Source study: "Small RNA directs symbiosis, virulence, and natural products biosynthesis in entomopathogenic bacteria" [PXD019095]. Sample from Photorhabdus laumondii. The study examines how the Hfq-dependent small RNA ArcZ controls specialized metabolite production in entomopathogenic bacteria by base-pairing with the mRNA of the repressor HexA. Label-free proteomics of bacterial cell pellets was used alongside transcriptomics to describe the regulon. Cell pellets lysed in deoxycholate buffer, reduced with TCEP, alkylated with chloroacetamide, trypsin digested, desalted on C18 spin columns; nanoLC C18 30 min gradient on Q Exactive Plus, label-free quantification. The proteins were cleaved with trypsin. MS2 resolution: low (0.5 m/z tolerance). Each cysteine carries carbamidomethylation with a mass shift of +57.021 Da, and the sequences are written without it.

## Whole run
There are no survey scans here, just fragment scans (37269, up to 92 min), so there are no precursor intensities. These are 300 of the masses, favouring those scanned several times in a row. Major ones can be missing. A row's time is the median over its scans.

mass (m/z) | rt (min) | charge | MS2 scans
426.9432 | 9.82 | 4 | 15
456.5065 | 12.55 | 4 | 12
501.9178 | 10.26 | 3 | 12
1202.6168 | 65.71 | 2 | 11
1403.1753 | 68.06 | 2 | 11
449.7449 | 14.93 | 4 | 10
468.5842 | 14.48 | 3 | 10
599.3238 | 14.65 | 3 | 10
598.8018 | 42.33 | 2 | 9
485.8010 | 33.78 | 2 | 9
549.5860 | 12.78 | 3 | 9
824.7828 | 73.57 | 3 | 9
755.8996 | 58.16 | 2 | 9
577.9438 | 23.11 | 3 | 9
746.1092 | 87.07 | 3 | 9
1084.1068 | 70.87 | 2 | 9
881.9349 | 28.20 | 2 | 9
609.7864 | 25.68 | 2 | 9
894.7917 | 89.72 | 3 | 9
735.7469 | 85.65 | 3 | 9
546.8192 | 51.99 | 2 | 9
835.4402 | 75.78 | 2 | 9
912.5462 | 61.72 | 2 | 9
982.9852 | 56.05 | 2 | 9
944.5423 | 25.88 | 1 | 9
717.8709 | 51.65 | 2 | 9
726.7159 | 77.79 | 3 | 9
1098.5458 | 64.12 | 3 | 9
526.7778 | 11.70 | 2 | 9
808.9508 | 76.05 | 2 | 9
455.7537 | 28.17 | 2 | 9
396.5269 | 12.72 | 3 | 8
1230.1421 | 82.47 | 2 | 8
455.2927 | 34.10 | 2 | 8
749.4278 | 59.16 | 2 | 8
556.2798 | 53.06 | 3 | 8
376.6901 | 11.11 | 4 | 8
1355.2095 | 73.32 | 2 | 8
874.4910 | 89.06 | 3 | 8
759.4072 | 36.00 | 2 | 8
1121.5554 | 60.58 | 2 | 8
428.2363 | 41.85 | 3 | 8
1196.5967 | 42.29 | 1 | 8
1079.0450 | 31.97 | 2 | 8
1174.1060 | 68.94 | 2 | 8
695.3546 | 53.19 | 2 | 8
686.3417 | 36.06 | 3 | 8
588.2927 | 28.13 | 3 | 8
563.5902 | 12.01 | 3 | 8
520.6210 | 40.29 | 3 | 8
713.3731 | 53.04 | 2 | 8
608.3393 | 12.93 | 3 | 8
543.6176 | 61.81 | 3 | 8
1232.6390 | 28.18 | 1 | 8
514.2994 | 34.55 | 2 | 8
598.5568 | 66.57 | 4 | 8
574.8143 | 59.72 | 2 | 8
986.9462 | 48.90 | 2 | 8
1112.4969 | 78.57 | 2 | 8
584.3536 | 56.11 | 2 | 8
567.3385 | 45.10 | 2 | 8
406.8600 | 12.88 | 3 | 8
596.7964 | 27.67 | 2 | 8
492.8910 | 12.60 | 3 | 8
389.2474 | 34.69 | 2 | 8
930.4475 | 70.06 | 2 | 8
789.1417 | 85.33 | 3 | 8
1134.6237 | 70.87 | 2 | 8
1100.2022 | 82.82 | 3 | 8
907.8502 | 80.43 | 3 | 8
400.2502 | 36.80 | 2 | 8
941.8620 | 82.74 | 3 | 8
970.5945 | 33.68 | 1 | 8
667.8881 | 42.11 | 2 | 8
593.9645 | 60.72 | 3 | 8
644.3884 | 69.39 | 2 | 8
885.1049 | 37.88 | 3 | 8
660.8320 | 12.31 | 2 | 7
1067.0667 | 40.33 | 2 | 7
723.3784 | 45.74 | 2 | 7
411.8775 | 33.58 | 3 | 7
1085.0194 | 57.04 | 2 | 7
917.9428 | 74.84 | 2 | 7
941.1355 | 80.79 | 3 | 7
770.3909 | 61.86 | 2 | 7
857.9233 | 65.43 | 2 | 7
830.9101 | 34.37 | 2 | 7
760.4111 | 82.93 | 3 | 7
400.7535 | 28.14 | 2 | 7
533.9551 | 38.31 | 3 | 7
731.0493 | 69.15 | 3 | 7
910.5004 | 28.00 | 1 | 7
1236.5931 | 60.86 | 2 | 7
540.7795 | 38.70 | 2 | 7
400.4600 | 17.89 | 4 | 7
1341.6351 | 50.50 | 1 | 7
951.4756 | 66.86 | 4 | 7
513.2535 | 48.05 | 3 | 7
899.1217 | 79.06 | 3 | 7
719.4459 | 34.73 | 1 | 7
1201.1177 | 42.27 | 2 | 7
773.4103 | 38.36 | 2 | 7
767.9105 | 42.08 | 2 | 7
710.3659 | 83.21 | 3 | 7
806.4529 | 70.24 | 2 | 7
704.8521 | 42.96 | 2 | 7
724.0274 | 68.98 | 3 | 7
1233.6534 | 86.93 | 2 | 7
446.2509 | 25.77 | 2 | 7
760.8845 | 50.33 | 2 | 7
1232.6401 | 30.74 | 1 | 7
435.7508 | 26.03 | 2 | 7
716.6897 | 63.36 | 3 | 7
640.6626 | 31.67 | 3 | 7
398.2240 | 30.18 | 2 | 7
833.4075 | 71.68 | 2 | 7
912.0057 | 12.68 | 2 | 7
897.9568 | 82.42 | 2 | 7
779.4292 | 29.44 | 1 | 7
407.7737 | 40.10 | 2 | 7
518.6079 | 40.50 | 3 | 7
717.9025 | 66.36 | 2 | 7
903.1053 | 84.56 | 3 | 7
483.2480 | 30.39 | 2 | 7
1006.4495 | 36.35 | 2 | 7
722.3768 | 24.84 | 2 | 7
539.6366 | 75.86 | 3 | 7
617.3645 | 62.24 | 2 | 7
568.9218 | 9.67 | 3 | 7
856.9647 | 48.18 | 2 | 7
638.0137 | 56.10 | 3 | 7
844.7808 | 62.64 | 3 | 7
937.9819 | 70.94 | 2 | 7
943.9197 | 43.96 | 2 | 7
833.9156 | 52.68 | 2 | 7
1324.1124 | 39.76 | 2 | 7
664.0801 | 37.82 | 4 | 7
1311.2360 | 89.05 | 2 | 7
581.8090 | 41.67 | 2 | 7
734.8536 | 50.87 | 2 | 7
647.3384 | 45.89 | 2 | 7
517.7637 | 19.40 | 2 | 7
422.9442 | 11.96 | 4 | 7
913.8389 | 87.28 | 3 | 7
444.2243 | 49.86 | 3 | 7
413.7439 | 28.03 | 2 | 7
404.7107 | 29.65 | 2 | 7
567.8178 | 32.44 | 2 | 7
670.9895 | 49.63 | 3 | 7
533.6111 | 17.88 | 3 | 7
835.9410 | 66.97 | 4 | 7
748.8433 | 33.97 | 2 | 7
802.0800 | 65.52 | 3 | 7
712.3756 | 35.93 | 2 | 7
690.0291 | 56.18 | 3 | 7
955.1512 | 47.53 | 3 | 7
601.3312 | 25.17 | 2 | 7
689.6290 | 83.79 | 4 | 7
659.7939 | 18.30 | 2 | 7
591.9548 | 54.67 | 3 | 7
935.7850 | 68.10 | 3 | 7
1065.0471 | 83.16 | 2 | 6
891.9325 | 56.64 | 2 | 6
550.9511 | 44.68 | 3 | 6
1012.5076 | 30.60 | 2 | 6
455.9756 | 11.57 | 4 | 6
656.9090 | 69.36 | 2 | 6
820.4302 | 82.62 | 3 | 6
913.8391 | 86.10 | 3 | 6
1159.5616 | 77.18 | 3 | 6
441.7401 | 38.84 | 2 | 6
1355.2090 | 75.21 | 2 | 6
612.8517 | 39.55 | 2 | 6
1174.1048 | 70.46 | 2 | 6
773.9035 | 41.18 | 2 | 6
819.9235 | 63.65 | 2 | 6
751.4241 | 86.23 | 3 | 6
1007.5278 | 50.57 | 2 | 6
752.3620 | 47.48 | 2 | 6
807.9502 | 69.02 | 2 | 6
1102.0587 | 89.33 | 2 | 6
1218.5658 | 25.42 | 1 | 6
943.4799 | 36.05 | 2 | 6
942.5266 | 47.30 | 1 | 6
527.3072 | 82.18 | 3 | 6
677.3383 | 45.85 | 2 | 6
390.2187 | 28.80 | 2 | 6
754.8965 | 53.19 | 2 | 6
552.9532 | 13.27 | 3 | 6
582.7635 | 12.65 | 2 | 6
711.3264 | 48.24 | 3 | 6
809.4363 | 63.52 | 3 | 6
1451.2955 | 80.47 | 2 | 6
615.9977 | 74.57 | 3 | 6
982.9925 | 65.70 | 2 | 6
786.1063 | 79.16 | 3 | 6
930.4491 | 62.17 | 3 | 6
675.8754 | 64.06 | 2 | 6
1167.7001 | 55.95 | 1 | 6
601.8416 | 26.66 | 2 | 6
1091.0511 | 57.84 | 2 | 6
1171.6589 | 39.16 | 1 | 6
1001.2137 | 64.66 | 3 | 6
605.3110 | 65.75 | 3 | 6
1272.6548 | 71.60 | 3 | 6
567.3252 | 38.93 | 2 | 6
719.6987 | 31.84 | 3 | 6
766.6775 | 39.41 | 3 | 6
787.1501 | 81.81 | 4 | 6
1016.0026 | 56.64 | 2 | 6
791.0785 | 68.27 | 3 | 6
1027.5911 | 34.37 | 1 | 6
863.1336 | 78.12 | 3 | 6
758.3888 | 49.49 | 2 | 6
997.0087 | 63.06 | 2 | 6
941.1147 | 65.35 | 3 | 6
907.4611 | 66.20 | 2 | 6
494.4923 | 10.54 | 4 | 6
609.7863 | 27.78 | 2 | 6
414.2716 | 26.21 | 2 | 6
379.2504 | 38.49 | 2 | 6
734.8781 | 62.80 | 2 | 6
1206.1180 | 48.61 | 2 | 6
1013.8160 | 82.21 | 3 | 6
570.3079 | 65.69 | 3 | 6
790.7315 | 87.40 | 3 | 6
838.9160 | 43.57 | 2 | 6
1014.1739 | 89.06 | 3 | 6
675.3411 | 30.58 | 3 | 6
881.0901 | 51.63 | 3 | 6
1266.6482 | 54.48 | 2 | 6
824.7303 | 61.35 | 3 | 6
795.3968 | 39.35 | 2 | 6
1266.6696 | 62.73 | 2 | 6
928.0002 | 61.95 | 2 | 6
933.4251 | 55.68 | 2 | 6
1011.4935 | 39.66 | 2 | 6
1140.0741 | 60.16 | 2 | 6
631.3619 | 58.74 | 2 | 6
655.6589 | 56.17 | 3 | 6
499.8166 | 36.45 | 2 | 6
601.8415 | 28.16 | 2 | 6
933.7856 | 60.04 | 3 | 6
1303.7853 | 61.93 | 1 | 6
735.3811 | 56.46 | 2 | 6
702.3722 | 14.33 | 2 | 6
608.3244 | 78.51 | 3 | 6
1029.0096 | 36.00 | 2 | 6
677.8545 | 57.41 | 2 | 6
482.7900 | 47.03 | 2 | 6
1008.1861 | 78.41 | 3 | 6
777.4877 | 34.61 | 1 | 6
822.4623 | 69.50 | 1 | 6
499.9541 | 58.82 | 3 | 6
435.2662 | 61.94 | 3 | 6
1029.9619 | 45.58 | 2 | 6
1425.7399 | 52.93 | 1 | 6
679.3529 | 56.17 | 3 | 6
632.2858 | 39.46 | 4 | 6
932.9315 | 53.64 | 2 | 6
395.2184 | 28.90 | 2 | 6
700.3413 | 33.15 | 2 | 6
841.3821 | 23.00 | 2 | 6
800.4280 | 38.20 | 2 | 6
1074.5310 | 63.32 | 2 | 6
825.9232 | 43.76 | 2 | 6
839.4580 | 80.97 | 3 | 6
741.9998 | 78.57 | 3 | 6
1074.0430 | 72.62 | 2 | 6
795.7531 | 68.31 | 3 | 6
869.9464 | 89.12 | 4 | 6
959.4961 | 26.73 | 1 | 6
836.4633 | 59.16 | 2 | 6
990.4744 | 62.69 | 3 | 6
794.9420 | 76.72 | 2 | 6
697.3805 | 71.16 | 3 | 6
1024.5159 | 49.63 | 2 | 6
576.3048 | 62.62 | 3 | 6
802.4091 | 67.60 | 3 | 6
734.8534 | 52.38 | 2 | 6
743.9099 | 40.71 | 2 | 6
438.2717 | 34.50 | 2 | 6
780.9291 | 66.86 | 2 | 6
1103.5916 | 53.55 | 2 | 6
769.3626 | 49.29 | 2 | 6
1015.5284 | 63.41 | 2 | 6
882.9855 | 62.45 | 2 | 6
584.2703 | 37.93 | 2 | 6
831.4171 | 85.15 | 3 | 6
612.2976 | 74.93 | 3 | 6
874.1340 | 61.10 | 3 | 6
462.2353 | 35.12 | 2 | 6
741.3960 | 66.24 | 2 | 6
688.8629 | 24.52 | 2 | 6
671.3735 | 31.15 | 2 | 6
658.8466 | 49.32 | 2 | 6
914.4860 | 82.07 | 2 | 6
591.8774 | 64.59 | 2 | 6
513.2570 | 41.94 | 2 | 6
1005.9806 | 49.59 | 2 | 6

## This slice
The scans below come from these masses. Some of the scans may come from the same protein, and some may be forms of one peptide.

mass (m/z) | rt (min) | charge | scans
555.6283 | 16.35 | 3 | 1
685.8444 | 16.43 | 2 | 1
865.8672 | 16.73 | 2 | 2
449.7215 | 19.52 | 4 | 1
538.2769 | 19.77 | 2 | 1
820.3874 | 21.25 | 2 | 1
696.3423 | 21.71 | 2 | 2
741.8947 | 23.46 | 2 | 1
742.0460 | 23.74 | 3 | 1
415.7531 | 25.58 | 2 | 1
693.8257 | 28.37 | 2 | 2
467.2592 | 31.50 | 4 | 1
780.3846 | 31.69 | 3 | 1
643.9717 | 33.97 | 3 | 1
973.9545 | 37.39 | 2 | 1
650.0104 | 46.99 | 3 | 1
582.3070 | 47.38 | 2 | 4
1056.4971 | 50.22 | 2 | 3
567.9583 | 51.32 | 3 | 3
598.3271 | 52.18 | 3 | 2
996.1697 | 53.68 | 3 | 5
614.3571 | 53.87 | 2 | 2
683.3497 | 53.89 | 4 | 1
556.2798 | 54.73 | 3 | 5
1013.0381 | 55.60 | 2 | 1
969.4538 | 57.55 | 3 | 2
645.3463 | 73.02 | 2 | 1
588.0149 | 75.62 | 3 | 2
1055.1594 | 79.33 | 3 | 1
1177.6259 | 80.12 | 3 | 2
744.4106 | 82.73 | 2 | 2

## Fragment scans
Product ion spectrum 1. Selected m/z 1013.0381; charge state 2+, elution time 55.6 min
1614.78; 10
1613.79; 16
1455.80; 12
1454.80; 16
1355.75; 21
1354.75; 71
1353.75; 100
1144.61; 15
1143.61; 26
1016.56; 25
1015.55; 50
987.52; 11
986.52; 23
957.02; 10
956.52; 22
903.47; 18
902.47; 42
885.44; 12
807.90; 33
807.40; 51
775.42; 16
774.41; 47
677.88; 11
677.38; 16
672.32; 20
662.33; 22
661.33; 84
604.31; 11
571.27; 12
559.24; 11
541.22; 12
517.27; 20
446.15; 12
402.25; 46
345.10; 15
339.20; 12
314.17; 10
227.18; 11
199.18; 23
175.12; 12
Marked peaks: nothing assigned
Match: unassigned

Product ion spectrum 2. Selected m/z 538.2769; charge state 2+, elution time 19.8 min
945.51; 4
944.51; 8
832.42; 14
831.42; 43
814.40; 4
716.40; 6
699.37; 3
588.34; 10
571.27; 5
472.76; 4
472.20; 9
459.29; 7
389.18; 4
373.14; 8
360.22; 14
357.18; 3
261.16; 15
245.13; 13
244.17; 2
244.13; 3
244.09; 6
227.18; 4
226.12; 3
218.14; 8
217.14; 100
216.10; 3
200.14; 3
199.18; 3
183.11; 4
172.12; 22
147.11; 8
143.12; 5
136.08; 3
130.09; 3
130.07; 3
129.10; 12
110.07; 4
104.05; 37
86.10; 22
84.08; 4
Marked peaks: 86.10 imm(L/I); 217.14 a2; 227.18 b2-H2O; 245.13 b2; 261.16 y2; 373.14 y6++; 571.27 b5-H2O; 814.40 y7-NH3; 831.42 y7; 832.42 y7 M+1; 944.51 b8; 945.51 b8 M+1
Match: EDSKELIEI (doubtful) or NENLSTVGNK (doubtful)
More than one sequence is compatible with the scan.
Protein: DUF4255 domain-containing protein (GPY51_05175, A0A6L9JG71), if the peptide is right

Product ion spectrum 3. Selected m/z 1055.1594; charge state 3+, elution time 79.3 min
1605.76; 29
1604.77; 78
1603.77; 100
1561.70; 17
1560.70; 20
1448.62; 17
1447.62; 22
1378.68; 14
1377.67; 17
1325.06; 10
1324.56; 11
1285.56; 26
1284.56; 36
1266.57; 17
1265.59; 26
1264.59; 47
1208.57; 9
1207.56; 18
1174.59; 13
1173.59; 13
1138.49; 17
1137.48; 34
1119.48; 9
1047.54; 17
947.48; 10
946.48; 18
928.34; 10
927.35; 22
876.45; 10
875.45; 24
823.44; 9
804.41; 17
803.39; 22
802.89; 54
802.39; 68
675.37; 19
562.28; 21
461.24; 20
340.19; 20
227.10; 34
Marked peaks: 461.24 y4; 562.28 y5; 675.37 y6; 802.39 y15++; 804.41 y7; 875.45 y8; 876.45 y8 M+1; 946.48 y9; 947.48 y9 M+1; 1047.54 y10; 1119.48 b12-NH3 or y20++; 1207.56 y11; 1208.57 y11 M+1; 1264.59 y12; 1377.67 y13; 1378.68 y13 M+1; 1603.77 y15; 1604.77 y15 M+1
Match: SAGNGGFGYDPIFYIPELGCTAAELTGEQK isolated at M+1 (fairly confident)

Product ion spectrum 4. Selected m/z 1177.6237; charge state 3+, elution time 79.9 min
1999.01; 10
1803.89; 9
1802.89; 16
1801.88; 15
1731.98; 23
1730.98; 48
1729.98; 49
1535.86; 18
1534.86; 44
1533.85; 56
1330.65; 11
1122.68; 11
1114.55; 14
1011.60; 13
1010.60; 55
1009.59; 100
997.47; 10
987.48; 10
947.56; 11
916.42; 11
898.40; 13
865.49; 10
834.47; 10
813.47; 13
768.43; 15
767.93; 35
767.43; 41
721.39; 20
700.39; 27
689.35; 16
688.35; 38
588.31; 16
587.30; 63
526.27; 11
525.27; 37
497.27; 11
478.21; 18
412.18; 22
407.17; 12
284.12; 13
Marked peaks: 407.17 b3; 478.21 b4; 587.30 y5; 588.31 y5 M+1; 688.35 b6; 689.35 b6 M+1; 700.39 y6; 767.43 b7-H2O or y14++; 813.47 y7; 865.49 y16++; 898.40 b8-H2O; 916.42 b8; 987.48 b9; 1009.59 y9; 1010.60 y9 M+1; 1122.68 y10; 1330.65 b12; 1533.85 y14; 1534.86 y14 M+1; 1729.98 y16; 1730.98 y16 M+1
Match: YWGAPIPMATLENGTVVPVPADQLPVILPEDVK isolated at M+1 (fairly confident)
Protein: Leucine--tRNA ligase (leuS, Q7N755)

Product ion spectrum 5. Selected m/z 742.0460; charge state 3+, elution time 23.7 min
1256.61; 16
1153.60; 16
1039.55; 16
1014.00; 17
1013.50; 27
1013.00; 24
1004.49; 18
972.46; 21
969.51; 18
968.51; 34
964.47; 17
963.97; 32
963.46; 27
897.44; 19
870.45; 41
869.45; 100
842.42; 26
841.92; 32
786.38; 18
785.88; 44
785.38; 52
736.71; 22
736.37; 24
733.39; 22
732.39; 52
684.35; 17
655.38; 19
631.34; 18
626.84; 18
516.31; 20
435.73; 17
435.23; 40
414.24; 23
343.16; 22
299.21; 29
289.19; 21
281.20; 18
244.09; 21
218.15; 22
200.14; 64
Marked peaks: 435.23 b8++; 785.38 b15++; 841.92 b16-H2O++; 869.45 b8; 870.45 b8 M+1; 968.51 y9; 969.51 y9 M+1; 1039.55 y10
Match: LLETPMAIPAFASQVMGDFGK isolated at M+1 (tentative) or SGGRAILSSCGYQVRSQQNR (doubtful)
More than one sequence is compatible with the scan.
Protein: Amino acid permease (GPY51_15665, A0A6L9JTW5), if the peptide is right

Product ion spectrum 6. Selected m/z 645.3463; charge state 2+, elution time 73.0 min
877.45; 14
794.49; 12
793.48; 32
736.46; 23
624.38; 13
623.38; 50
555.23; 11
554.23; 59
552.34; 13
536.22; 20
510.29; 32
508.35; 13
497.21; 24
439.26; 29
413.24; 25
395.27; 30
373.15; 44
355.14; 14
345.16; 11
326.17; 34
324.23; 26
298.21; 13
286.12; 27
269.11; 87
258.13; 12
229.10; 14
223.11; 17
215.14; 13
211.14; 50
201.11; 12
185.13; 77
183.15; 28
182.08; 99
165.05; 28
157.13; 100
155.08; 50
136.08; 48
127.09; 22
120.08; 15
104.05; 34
Marked peaks: 157.13 y1-H2O; 182.08 b2-H2O; 510.29 y9++; 552.34 y4; 623.38 y5; 624.38 y5 M+1; 736.46 y6; 793.48 y7; 794.49 y7 M+1
Match: AQAILGLAETM(+15.99)R (doubtful)
Protein: LysR family transcriptional regulator (GPY51_17595, A0A6L9JV81), if the peptide is right

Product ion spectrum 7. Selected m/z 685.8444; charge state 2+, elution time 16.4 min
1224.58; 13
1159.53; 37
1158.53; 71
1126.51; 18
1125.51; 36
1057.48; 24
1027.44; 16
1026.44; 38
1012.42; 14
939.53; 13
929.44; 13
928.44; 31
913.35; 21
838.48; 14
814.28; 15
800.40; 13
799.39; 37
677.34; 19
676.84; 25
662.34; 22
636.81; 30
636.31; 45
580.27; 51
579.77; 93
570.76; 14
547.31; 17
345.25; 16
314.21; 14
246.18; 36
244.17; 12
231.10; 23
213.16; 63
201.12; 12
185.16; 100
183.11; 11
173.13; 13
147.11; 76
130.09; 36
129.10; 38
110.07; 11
Marked peaks: nothing assigned
Match: none found

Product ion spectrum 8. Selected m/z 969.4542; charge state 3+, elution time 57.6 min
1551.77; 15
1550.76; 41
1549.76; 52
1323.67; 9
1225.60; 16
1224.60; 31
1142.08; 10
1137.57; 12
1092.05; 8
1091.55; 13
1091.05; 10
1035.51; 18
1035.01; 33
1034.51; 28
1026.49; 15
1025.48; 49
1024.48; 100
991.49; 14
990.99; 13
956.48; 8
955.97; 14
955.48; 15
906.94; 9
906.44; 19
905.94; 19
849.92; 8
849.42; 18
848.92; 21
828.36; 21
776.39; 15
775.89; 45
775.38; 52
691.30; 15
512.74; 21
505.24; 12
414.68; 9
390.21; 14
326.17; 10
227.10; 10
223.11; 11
Marked peaks: 223.11 a2; 390.21 y3; 414.68 y7++; 505.24 y4; 512.74 y9++; 691.30 y6; 775.38 y14++; 828.36 y7; 848.92 y15++; 905.94 y16++; 955.48 y17++; 990.99 y18++; 1024.48 y9; 1025.48 y9 M+1; 1034.51 y19++; 1091.05 y20++; 1137.57 y10; 1224.60 y11; 1225.60 y11 M+1; 1323.67 y12; 1549.76 y14; 1550.76 y14 M+1
Match: YSDNGSTLSAVNFPEVSLPVHADDTNR isolated at M+1 (fairly confident)
Protein: D-3-phosphoglycerate dehydrogenase (serA, A0A6L9JLX6)

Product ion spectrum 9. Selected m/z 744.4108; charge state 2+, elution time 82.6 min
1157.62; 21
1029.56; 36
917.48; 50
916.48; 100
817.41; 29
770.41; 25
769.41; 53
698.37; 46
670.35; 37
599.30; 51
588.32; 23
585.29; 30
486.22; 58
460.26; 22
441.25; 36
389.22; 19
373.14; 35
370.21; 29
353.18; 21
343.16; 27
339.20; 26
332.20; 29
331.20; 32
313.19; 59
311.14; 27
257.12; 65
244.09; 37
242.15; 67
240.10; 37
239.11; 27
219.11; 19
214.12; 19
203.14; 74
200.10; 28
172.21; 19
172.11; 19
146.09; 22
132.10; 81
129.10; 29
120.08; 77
Marked peaks: 129.10 y1-H2O; 203.14 b2; 242.15 b3-H2O; 389.22 b4; 460.26 y4; 588.32 y5
Match: DSGESIIVVQKQGK (leaning)
Protein: Glycine zipper 2TM domain-containing protein (GPY51_02120, A0A6L9JIV0), if the peptide is right

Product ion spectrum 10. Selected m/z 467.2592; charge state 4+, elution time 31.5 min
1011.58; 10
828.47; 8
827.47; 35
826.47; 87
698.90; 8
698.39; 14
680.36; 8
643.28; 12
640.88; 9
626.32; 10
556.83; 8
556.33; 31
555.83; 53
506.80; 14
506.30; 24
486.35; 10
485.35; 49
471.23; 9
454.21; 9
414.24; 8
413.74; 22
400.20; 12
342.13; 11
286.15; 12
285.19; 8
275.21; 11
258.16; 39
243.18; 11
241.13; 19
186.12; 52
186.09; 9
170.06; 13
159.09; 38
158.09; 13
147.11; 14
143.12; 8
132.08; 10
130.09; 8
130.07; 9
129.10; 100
Marked peaks: 129.10 y1-H2O; 147.11 y1; 186.12 b3++; 258.16 b2; 286.15 b5++; 342.13 b6++; 414.24 y7++ or b11-H2O+++; 471.23 a4; 680.36 y6
Match: EQIKALNNKFASFIDK (doubtful)

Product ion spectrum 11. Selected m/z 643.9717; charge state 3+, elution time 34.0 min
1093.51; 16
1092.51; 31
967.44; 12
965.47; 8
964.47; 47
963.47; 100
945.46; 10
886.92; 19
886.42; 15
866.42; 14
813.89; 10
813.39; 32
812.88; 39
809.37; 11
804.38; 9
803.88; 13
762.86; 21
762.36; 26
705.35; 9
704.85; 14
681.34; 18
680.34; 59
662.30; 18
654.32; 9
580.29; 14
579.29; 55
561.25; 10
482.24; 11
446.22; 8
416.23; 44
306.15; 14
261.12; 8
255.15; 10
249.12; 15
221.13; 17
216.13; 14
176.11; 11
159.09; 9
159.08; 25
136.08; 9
Marked peaks: nothing assigned
Match: unknown

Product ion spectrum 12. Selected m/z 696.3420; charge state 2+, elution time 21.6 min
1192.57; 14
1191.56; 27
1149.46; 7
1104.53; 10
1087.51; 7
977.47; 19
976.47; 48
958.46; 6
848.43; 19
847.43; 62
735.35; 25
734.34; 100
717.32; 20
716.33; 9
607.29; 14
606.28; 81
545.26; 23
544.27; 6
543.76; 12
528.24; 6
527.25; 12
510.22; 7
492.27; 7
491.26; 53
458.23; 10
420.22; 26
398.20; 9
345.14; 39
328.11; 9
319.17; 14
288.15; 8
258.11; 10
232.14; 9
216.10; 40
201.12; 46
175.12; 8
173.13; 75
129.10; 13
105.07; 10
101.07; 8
Marked peaks: 175.12 y1; 288.15 y2; 398.20 b4-H2O; 458.23 y4; 527.25 b5-H2O or y5-H2O; 545.26 y5 or b5; 847.43 y8; 848.43 y8 M+1; 958.46 y9-H2O; 976.47 y9; 977.47 y9 M+1; 1087.51 b11-NH3; 1104.53 b11
Match: VSNDESQSSGIIR (confident)
Protein: Uncharacterized protein (GPY51_18705, A0A6L9JVC1)

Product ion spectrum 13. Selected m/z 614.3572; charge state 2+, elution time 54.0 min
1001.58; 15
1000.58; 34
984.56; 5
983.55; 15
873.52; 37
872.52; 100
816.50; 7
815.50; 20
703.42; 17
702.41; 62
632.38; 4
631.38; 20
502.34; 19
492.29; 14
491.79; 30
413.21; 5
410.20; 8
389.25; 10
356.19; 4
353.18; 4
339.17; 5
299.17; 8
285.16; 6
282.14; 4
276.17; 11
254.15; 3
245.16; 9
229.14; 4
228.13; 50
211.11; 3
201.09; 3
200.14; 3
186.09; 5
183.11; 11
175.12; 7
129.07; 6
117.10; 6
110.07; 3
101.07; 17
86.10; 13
Marked peaks: 86.10 imm(L/I); 101.07 a2; 129.07 b2; 175.12 y1; 200.14 a3; 211.11 b3-NH3; 228.13 b3; 276.17 y2; 339.17 b4-NH3; 356.19 b4; 389.25 y3; 413.21 b5; 491.79 y9-H2O++; 502.34 y4; 631.38 y5; 632.38 y5 M+1; 702.41 y6; 703.42 y6 M+1; 815.50 y7; 816.50 y7 M+1; 872.52 y8; 873.52 y8 M+1; 983.55 y9-NH3; 984.56 y9-NH3 M+1; 1000.58 y9; 1001.58 y9 M+1
Match: GAVQGIAELITR (fairly confident)

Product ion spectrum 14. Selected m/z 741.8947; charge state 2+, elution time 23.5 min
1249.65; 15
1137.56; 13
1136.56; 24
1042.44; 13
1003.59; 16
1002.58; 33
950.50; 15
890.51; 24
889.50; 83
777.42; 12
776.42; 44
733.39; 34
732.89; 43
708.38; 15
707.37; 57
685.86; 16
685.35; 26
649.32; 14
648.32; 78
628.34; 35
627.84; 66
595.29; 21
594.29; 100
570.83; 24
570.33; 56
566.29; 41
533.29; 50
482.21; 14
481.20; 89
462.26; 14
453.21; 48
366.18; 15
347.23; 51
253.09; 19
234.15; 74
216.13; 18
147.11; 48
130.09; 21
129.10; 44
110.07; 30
Marked peaks: 453.21 a4; 481.20 b4; 482.21 b4 M+1; 566.29 a5; 594.29 b5; 595.29 b5 M+1; 707.37 b6; 708.38 b6 M+1; 732.89 parent-H2O++; 776.42 y6; 777.42 y6 M+1; 889.50 y7; 890.51 y7 M+1; 1002.58 y8; 1003.59 y8 M+1
Match: HELTILEETLER (fairly confident)
Protein: Phage shock protein PspA (pspA, A0A6L9JJ90)

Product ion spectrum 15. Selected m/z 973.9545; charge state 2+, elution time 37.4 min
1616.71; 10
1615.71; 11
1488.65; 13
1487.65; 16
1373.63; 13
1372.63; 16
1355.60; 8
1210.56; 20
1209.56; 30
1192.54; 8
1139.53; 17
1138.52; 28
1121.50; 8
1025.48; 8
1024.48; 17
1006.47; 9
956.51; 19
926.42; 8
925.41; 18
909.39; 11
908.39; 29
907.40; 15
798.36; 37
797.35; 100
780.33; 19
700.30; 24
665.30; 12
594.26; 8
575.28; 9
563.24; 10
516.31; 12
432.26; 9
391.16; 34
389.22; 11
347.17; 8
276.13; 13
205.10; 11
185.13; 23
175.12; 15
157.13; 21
Marked peaks: 389.22 b3-H2O; 563.24 y5; 665.30 b5-NH3; 907.40 y8-H2O; 908.39 y8-NH3; 925.41 y8; 926.42 y8 M+1
Match: WYGQFQVLSDCSTEVK (tentative)
Protein: ATP-binding cassette domain-containing protein (GPY51_11855, A0A6L9JNT6), if the peptide is right

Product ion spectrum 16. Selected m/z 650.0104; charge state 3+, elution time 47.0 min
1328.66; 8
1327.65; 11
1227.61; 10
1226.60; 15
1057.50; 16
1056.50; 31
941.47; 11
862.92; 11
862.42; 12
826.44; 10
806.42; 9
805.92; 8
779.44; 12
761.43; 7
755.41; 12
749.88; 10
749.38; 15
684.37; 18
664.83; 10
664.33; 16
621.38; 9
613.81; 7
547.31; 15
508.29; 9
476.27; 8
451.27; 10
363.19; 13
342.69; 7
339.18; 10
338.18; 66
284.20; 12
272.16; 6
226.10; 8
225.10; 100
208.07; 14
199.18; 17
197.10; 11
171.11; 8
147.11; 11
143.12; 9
Marked peaks: nothing assigned
Match: not identified

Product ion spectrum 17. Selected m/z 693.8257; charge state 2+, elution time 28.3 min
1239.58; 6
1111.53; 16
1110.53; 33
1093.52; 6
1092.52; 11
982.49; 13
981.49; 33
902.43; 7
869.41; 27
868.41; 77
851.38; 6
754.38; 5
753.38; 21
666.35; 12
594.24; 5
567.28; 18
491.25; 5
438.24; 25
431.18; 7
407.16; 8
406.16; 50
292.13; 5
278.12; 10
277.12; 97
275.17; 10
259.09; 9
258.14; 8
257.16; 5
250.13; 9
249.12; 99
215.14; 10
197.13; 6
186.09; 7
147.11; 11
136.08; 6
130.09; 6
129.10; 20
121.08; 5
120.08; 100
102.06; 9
Marked peaks: 120.08 a1; 129.10 y1-H2O; 147.11 y1; 431.18 b6++; 438.24 y4-NH3; 491.25 a4; 851.38 y7-NH3; 868.41 y7; 869.41 y7 M+1; 1239.58 y10
Match: M(+15.99)PCNRWANPPK (tentative)
Protein: Photorhabdus luminescens subsp. laumondii TTO1 complete genome segment 4/17 (plu1124, Q7N7K8), if the peptide is right

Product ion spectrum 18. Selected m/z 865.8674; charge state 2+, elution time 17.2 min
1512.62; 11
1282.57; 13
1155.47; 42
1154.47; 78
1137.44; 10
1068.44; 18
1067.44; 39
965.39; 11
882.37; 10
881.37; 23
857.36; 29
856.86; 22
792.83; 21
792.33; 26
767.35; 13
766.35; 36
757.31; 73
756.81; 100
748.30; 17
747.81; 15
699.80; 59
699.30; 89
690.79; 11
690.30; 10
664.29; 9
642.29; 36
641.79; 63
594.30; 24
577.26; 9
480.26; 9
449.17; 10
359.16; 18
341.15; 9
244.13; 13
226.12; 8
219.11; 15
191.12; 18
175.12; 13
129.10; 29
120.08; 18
Marked peaks: 120.08 imm(F); 175.12 y1; 226.12 b2-NH3; 577.26 b5; 664.29 b6; 792.33 y13-H2O++; 856.86 parent-H2O++; 881.37 a8; 1067.44 y8; 1068.44 y8 M+1; 1137.44 y9-NH3; 1154.47 y9; 1155.47 y9 M+1
Match: EISSCSNMWDFQAR (tentative)
Protein: Serine--tRNA ligase (serS, Q7N6E7), if the peptide is right

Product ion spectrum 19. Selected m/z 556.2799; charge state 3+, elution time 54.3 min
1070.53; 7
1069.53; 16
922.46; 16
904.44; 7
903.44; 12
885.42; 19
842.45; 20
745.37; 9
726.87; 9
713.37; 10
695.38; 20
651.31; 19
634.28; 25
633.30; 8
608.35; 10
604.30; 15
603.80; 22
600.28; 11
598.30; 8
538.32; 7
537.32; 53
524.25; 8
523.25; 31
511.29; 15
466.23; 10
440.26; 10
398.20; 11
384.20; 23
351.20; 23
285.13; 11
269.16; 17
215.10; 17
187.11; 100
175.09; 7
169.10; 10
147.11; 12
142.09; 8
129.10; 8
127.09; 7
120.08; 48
Marked peaks: nothing assigned
Match: none found

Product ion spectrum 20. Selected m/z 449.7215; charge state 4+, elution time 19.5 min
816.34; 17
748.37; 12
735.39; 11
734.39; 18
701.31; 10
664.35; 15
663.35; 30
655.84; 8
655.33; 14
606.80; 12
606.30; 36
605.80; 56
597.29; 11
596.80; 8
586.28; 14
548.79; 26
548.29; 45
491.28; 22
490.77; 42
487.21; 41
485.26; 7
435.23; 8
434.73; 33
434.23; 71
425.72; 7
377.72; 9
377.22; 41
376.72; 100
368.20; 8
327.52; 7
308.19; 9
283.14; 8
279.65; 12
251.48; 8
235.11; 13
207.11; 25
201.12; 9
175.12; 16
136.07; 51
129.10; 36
Marked peaks: nothing assigned
Match: unidentified

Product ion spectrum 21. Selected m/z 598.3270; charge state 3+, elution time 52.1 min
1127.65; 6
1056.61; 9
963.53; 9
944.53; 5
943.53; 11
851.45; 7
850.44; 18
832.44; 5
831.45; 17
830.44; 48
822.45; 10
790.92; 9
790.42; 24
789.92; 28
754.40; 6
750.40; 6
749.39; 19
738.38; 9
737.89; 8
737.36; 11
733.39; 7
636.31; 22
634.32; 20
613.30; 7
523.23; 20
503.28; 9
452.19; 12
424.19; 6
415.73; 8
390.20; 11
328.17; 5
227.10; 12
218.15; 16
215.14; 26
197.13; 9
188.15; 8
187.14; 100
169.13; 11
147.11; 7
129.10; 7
Marked peaks: 129.10 y1-H2O; 147.11 y1; 215.14 a2; 218.15 y2; 415.73 y7++ or b7-H2O++; 634.32 b5; 830.44 y7; 831.45 y7 M+1; 963.53 b8
Match: KNPM(+15.99)FTLDERITLAK (fairly confident)
Protein: Phosphopantetheine adenylyltransferase (coaD, Q7MY37)

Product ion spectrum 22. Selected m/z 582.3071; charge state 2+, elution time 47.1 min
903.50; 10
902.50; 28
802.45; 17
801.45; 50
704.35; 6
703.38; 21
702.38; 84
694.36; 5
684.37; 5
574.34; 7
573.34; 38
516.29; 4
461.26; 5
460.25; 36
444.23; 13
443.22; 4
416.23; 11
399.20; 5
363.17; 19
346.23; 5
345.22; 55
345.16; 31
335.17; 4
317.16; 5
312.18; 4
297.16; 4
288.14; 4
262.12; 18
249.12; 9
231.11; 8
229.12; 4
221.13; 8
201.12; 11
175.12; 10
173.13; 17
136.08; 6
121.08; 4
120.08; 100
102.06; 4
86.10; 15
Marked peaks: 86.10 imm(L/I); 120.08 a1; 231.11 y5++; 335.17 a3; 345.16 b3-H2O; 363.17 b3; 443.22 y5-H2O; 444.23 y5-NH3; 460.25 b4-NH3; 573.34 parent-H2O++; 703.38 b6; 704.35 b6 M+1; 801.45 y8; 802.45 b7; 903.50 b8
Match: M(+15.99)QSNILVTGGK (leaning)
Protein: NAD(P)H-binding protein (GPY51_03960, A0A6L9JNQ2), if the peptide is right

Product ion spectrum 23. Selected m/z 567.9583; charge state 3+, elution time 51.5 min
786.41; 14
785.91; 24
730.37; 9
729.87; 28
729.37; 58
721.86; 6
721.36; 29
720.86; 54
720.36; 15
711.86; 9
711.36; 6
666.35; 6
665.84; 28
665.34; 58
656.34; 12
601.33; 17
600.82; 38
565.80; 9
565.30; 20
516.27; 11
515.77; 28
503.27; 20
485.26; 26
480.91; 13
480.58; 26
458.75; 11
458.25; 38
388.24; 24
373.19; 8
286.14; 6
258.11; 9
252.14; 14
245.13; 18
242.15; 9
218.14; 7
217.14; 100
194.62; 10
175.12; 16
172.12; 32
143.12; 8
Marked peaks: nothing assigned
Match: none found

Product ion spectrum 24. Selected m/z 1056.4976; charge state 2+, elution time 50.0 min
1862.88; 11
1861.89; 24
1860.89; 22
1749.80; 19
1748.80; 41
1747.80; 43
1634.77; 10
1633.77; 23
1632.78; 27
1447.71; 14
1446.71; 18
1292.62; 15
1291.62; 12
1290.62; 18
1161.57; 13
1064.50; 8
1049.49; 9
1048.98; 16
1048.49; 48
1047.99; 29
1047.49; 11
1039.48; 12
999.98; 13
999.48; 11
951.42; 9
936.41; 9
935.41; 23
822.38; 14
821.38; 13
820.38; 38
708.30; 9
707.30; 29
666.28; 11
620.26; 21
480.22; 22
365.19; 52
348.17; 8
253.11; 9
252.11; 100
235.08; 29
Marked peaks: 235.08 b2-NH3; 252.11 b2; 348.17 b3-NH3; 365.19 b3; 620.26 y5; 707.30 y6; 708.30 y6 M+1; 820.38 y7; 821.38 b8; 935.41 y8; 936.41 y8 M+1; 999.48 y18++; 1047.99 parent-NH3++; 1048.49 y9; 1161.57 y10; 1290.62 y11; 1446.71 y13; 1447.71 y13 M+1; 1632.78 y15; 1633.77 y15 M+1
Match: NHLNGEGVEIIDISPMGCR isolated at M+1 (fairly confident)
Protein: S-ribosylhomocysteine lyase (luxS, Q8KM01)

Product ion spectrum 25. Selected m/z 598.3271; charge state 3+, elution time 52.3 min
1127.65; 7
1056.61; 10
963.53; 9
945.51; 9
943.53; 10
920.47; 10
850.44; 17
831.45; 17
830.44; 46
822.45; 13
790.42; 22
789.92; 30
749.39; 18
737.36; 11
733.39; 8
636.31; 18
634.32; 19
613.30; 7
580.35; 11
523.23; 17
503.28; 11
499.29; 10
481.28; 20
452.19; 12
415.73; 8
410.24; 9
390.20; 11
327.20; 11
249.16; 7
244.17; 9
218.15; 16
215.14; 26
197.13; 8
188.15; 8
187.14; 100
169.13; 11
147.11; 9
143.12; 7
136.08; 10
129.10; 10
Same precursor as scan 21 and at about the same time. The peaks in common include that scan's b5, b8, y1, y2 and y7.
Marked peaks: 129.10 y1-H2O; 147.11 y1; 215.14 a2; 218.15 y2; 244.17 b4++; 415.73 y7++ or b7-H2O++; 580.35 y10++; 634.32 b5; 830.44 y7; 831.45 y7 M+1; 945.51 y8; 963.53 b8
Match: KNPM(+15.99)FTLDERITLAK (fairly confident)
Protein: Phosphopantetheine adenylyltransferase (coaD, Q7MY37)

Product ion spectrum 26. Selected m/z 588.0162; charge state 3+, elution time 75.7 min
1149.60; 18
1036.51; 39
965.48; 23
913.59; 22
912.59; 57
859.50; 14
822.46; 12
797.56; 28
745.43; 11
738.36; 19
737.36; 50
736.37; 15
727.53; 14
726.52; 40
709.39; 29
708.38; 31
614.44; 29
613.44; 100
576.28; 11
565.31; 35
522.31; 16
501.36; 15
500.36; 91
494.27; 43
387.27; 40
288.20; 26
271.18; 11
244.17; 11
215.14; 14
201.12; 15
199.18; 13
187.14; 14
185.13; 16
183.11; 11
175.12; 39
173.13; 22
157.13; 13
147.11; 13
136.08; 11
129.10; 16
Marked peaks: 157.13 y1-H2O; 175.12 y1; 271.18 y2-NH3; 288.20 y2; 387.27 y3; 494.27 b5; 500.36 y4; 501.36 y4 M+1; 565.31 b6; 613.44 y5; 614.44 y5 M+1; 726.52 y6; 727.53 y6 M+1; 736.37 b8; 737.36 b15++; 797.56 y7; 912.59 y8; 913.59 y8 M+1
Match: HSIGVANGLDALILVLR isolated at M+1 (fairly confident)
Protein: Aminotransferase class V-fold PLP-dependent enzyme (GPY51_07080, A0A6L9JPI1)

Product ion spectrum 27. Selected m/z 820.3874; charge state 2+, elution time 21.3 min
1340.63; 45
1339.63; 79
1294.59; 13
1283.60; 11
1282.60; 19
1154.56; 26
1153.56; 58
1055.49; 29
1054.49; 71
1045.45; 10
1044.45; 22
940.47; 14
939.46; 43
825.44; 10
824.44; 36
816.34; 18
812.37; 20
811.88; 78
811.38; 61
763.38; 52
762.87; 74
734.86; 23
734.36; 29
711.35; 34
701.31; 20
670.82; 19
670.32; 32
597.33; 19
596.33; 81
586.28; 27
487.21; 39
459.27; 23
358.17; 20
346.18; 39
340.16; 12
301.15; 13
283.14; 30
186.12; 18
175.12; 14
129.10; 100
Marked peaks: 175.12 y1; 283.14 b2-NH3; 358.17 y3-H2O; 586.28 y5-H2O; 670.82 y11++; 701.31 y6; 811.38 parent-H2O++; 939.46 b7; 940.47 b7 M+1; 1340.63 y11
Match: WIEQHMNPDLSNR (fairly confident)
Protein: Macrodomain Ter protein (matP, Q7N603)

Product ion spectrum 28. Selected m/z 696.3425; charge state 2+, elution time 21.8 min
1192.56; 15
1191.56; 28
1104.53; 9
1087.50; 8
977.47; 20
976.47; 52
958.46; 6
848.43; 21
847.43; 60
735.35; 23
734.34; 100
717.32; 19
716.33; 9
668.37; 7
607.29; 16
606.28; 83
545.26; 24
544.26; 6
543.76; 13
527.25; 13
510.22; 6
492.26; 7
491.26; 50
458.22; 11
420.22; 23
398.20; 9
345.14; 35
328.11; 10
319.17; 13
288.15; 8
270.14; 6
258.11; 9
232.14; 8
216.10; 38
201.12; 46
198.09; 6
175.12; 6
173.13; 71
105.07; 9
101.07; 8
The same precursor as scan 12 and at about the same time. Recurring here: scan 12's b11, y1, y2, y4, y8 and y9.
Marked peaks: 175.12 y1; 270.14 y2-H2O; 288.15 y2; 398.20 b4-H2O; 458.22 y4; 527.25 b5-H2O or y5-H2O; 545.26 y5 or b5; 847.43 y8; 848.43 y8 M+1; 958.46 y9-H2O; 976.47 y9; 977.47 y9 M+1; 1087.50 b11-NH3; 1104.53 b11
Match: VSNDESQSSGIIR (confident)
Protein: Uncharacterized protein (GPY51_18705, A0A6L9JVC1)

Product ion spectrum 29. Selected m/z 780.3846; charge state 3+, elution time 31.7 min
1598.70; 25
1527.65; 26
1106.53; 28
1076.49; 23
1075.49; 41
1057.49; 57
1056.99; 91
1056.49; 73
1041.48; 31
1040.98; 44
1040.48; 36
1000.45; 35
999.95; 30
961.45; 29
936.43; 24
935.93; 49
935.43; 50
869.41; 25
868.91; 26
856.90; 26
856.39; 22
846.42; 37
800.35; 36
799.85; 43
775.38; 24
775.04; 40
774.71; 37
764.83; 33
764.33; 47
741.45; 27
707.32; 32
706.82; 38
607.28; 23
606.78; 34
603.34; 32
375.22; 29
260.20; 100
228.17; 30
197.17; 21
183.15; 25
Marked peaks: 228.17 b2; 260.20 y2; 375.22 y3; 603.34 y5; 606.78 y11++; 706.82 y13++; 741.45 b7; 764.33 y14++; 775.38 b15++; 799.85 y15++; 846.42 y8; 856.39 y16++; 868.91 b17++; 935.43 y18++; 961.45 y9; 999.95 y19++; 1040.48 b20++; 1056.49 y20++; 1075.49 y10; 1076.49 y10 M+1
Match: KVLESAIANAEHNDGADIDDLK isolated at M+1 (fairly confident)
Protein: Large ribosomal subunit protein uL22 (rplV, Q7MYF6)

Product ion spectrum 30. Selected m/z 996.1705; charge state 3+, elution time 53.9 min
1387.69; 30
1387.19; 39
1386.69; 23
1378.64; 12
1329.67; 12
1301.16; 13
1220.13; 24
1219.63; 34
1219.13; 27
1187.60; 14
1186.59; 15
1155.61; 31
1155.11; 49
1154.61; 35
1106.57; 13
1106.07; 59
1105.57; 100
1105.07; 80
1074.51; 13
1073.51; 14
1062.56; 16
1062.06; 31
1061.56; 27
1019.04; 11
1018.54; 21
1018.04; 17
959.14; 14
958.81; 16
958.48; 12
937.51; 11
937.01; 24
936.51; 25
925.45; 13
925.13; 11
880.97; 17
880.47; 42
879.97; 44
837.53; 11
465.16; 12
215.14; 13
Marked peaks: 215.14 b2; 837.53 y7; 879.97 y16++; 936.51 y17++; 958.48 y26+++; 1018.54 y18++; 1061.56 y19++; 1105.07 y20++; 1154.61 y21++; 1219.13 y22++; 1386.69 y25++
Match: LTNGYEVSSYIGGEGHNLQEHSVILIR isolated at M+1 (fairly confident)
Protein: Small ribosomal subunit protein uS12 (rpsL, Q7N9B4)

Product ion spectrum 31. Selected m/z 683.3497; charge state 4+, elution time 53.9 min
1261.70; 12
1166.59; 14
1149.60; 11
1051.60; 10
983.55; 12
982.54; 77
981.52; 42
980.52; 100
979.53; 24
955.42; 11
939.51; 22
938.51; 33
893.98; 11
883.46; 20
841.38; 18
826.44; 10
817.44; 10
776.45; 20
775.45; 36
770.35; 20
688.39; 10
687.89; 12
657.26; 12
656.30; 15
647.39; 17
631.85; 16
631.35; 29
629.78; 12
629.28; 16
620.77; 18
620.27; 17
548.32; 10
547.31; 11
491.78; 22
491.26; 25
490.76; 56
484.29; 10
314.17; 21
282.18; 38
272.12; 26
Marked peaks: 491.26 y9++; 656.30 y6; 687.89 b12-H2O++; 770.35 b13++ or a6; 938.51 y17++; 980.52 b17++; 1051.60 b9
Match: LNRWNNGPVIVEM(+15.99)LPPIDTSGYTK (leaning)
Protein: 1-acyl-sn-glycerol-3-phosphate acyltransferase (GPY51_09675, A0A6L9JN36), if the peptide is right

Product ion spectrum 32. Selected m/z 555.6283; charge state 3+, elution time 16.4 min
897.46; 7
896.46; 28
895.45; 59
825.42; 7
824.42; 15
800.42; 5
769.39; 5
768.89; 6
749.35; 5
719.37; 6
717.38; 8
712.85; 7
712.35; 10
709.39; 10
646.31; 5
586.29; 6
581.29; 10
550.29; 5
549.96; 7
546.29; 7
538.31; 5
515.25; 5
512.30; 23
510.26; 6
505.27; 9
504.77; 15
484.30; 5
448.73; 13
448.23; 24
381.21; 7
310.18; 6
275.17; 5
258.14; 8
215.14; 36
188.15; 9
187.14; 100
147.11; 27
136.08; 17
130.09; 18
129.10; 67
Marked peaks: 129.10 y1-H2O; 147.11 y1; 187.14 b3++; 515.25 b5; 824.42 y7; 825.42 y7 M+1
Match: EDQAATPKAVHDVRK (doubtful) or KGSM(+15.99)YTRHVVNTQK (doubtful) or GSM(+15.99)YTRHVVNTQKK (doubtful)
More than one sequence is compatible with the scan.
Protein: Phage tail collar domain-containing protein (GPY51_13620, A0A6L9JQ30), if the peptide is right

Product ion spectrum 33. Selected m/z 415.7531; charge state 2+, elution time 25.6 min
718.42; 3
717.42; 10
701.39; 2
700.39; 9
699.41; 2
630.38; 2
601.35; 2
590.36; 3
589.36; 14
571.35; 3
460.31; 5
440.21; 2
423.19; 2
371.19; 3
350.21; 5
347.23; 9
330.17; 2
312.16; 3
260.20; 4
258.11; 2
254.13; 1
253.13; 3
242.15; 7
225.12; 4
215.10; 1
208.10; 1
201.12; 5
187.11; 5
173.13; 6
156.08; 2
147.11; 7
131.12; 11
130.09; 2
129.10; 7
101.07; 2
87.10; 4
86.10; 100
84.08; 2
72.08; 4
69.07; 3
Marked peaks: 86.10 imm(L/I); 129.10 y1-H2O; 147.11 y1; 242.15 y2-H2O; 258.11 b2; 260.20 y2; 371.19 b3; 460.31 y4; 571.35 b5
Match: EKLEALK (leaning) or LTDLQIK (doubtful)
More than one sequence is compatible with the scan.
Protein: Cell envelope biogenesis protein TolA (GPY51_10875, A0A6L9JJ95), if the peptide is right

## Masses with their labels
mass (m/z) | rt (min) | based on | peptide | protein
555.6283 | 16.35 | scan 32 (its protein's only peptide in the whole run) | EDQAATPKAVHDVRK (only a guess) | Phage tail collar domain-containing protein (A0A6L9JQ30), if the peptide is right (rests on one peptide)
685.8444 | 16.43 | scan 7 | not assigned | -
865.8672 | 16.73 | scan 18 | EISSCSNMWDFQAR (uncertain) | serS, if the peptide is right
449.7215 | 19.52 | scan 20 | not assigned | -
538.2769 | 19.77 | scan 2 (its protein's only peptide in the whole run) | EDSKELIEI (only a guess) | DUF4255 domain-containing protein (A0A6L9JG71), if the peptide is right (rests on one peptide)
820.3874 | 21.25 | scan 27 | WIEQHMNPDLSNR | matP
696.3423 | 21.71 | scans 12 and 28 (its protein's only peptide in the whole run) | VSNDESQSSGIIR | Uncharacterized protein (A0A6L9JVC1) (rests on one peptide)
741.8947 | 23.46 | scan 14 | HELTILEETLER | pspA
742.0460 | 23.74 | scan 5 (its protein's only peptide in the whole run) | LLETPMAIPAFASQVMGDFGK isolated at M+1 (only a guess) | Amino acid permease (A0A6L9JTW5), if the peptide is right (rests on one peptide)
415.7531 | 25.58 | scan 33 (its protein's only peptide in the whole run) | EKLEALK (uncertain) | Cell envelope biogenesis protein TolA (A0A6L9JJ95), if the peptide is right (rests on one peptide)
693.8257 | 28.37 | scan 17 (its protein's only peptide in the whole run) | M(+15.99)PCNRWANPPK (uncertain) | Photorhabdus luminescens subsp. laumondii TTO1 complete genome segment 4/17 (Q7N7K8), if the peptide is right (rests on one peptide)
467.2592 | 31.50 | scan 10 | EQIKALNNKFASFIDK (only a guess) | -
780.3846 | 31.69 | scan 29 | KVLESAIANAEHNDGADIDDLK isolated at M+1 | rplV
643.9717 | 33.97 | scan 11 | not assigned | -
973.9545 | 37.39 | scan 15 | WYGQFQVLSDCSTEVK (uncertain) | ATP-binding cassette domain-containing protein (A0A6L9JNT6), if the peptide is right
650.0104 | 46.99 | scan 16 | not assigned | -
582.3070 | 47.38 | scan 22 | M(+15.99)QSNILVTGGK (uncertain) | NAD(P)H-binding protein (A0A6L9JNQ2), if the peptide is right
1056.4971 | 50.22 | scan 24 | NHLNGEGVEIIDISPMGCR isolated at M+1 | luxS
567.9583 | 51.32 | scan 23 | not assigned | -
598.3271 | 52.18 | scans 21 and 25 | KNPM(+15.99)FTLDERITLAK | coaD
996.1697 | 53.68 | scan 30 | LTNGYEVSSYIGGEGHNLQEHSVILIR isolated at M+1 | rpsL
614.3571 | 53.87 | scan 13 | GAVQGIAELITR | -
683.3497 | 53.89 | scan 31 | LNRWNNGPVIVEM(+15.99)LPPIDTSGYTK (uncertain) | 1-acyl-sn-glycerol-3-phosphate acyltransferase (A0A6L9JN36), if the peptide is right
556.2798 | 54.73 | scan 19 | not assigned | -
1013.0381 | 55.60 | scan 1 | not assigned | -
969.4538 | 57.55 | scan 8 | YSDNGSTLSAVNFPEVSLPVHADDTNR isolated at M+1 | serA
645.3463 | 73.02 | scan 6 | AQAILGLAETM(+15.99)R (only a guess) | LysR family transcriptional regulator (A0A6L9JV81), if the peptide is right
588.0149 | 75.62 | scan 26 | HSIGVANGLDALILVLR isolated at M+1 | Aminotransferase class V-fold PLP-dependent enzyme (A0A6L9JPI1)
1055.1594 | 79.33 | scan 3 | SAGNGGFGYDPIFYIPELGCTAAELTGEQK isolated at M+1 | -
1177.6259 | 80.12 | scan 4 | YWGAPIPMATLENGTVVPVPADQLPVILPEDVK isolated at M+1 | leuS
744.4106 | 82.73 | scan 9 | DSGESIIVVQKQGK (uncertain) | Glycine zipper 2TM domain-containing protein (A0A6L9JIV0), if the peptide is right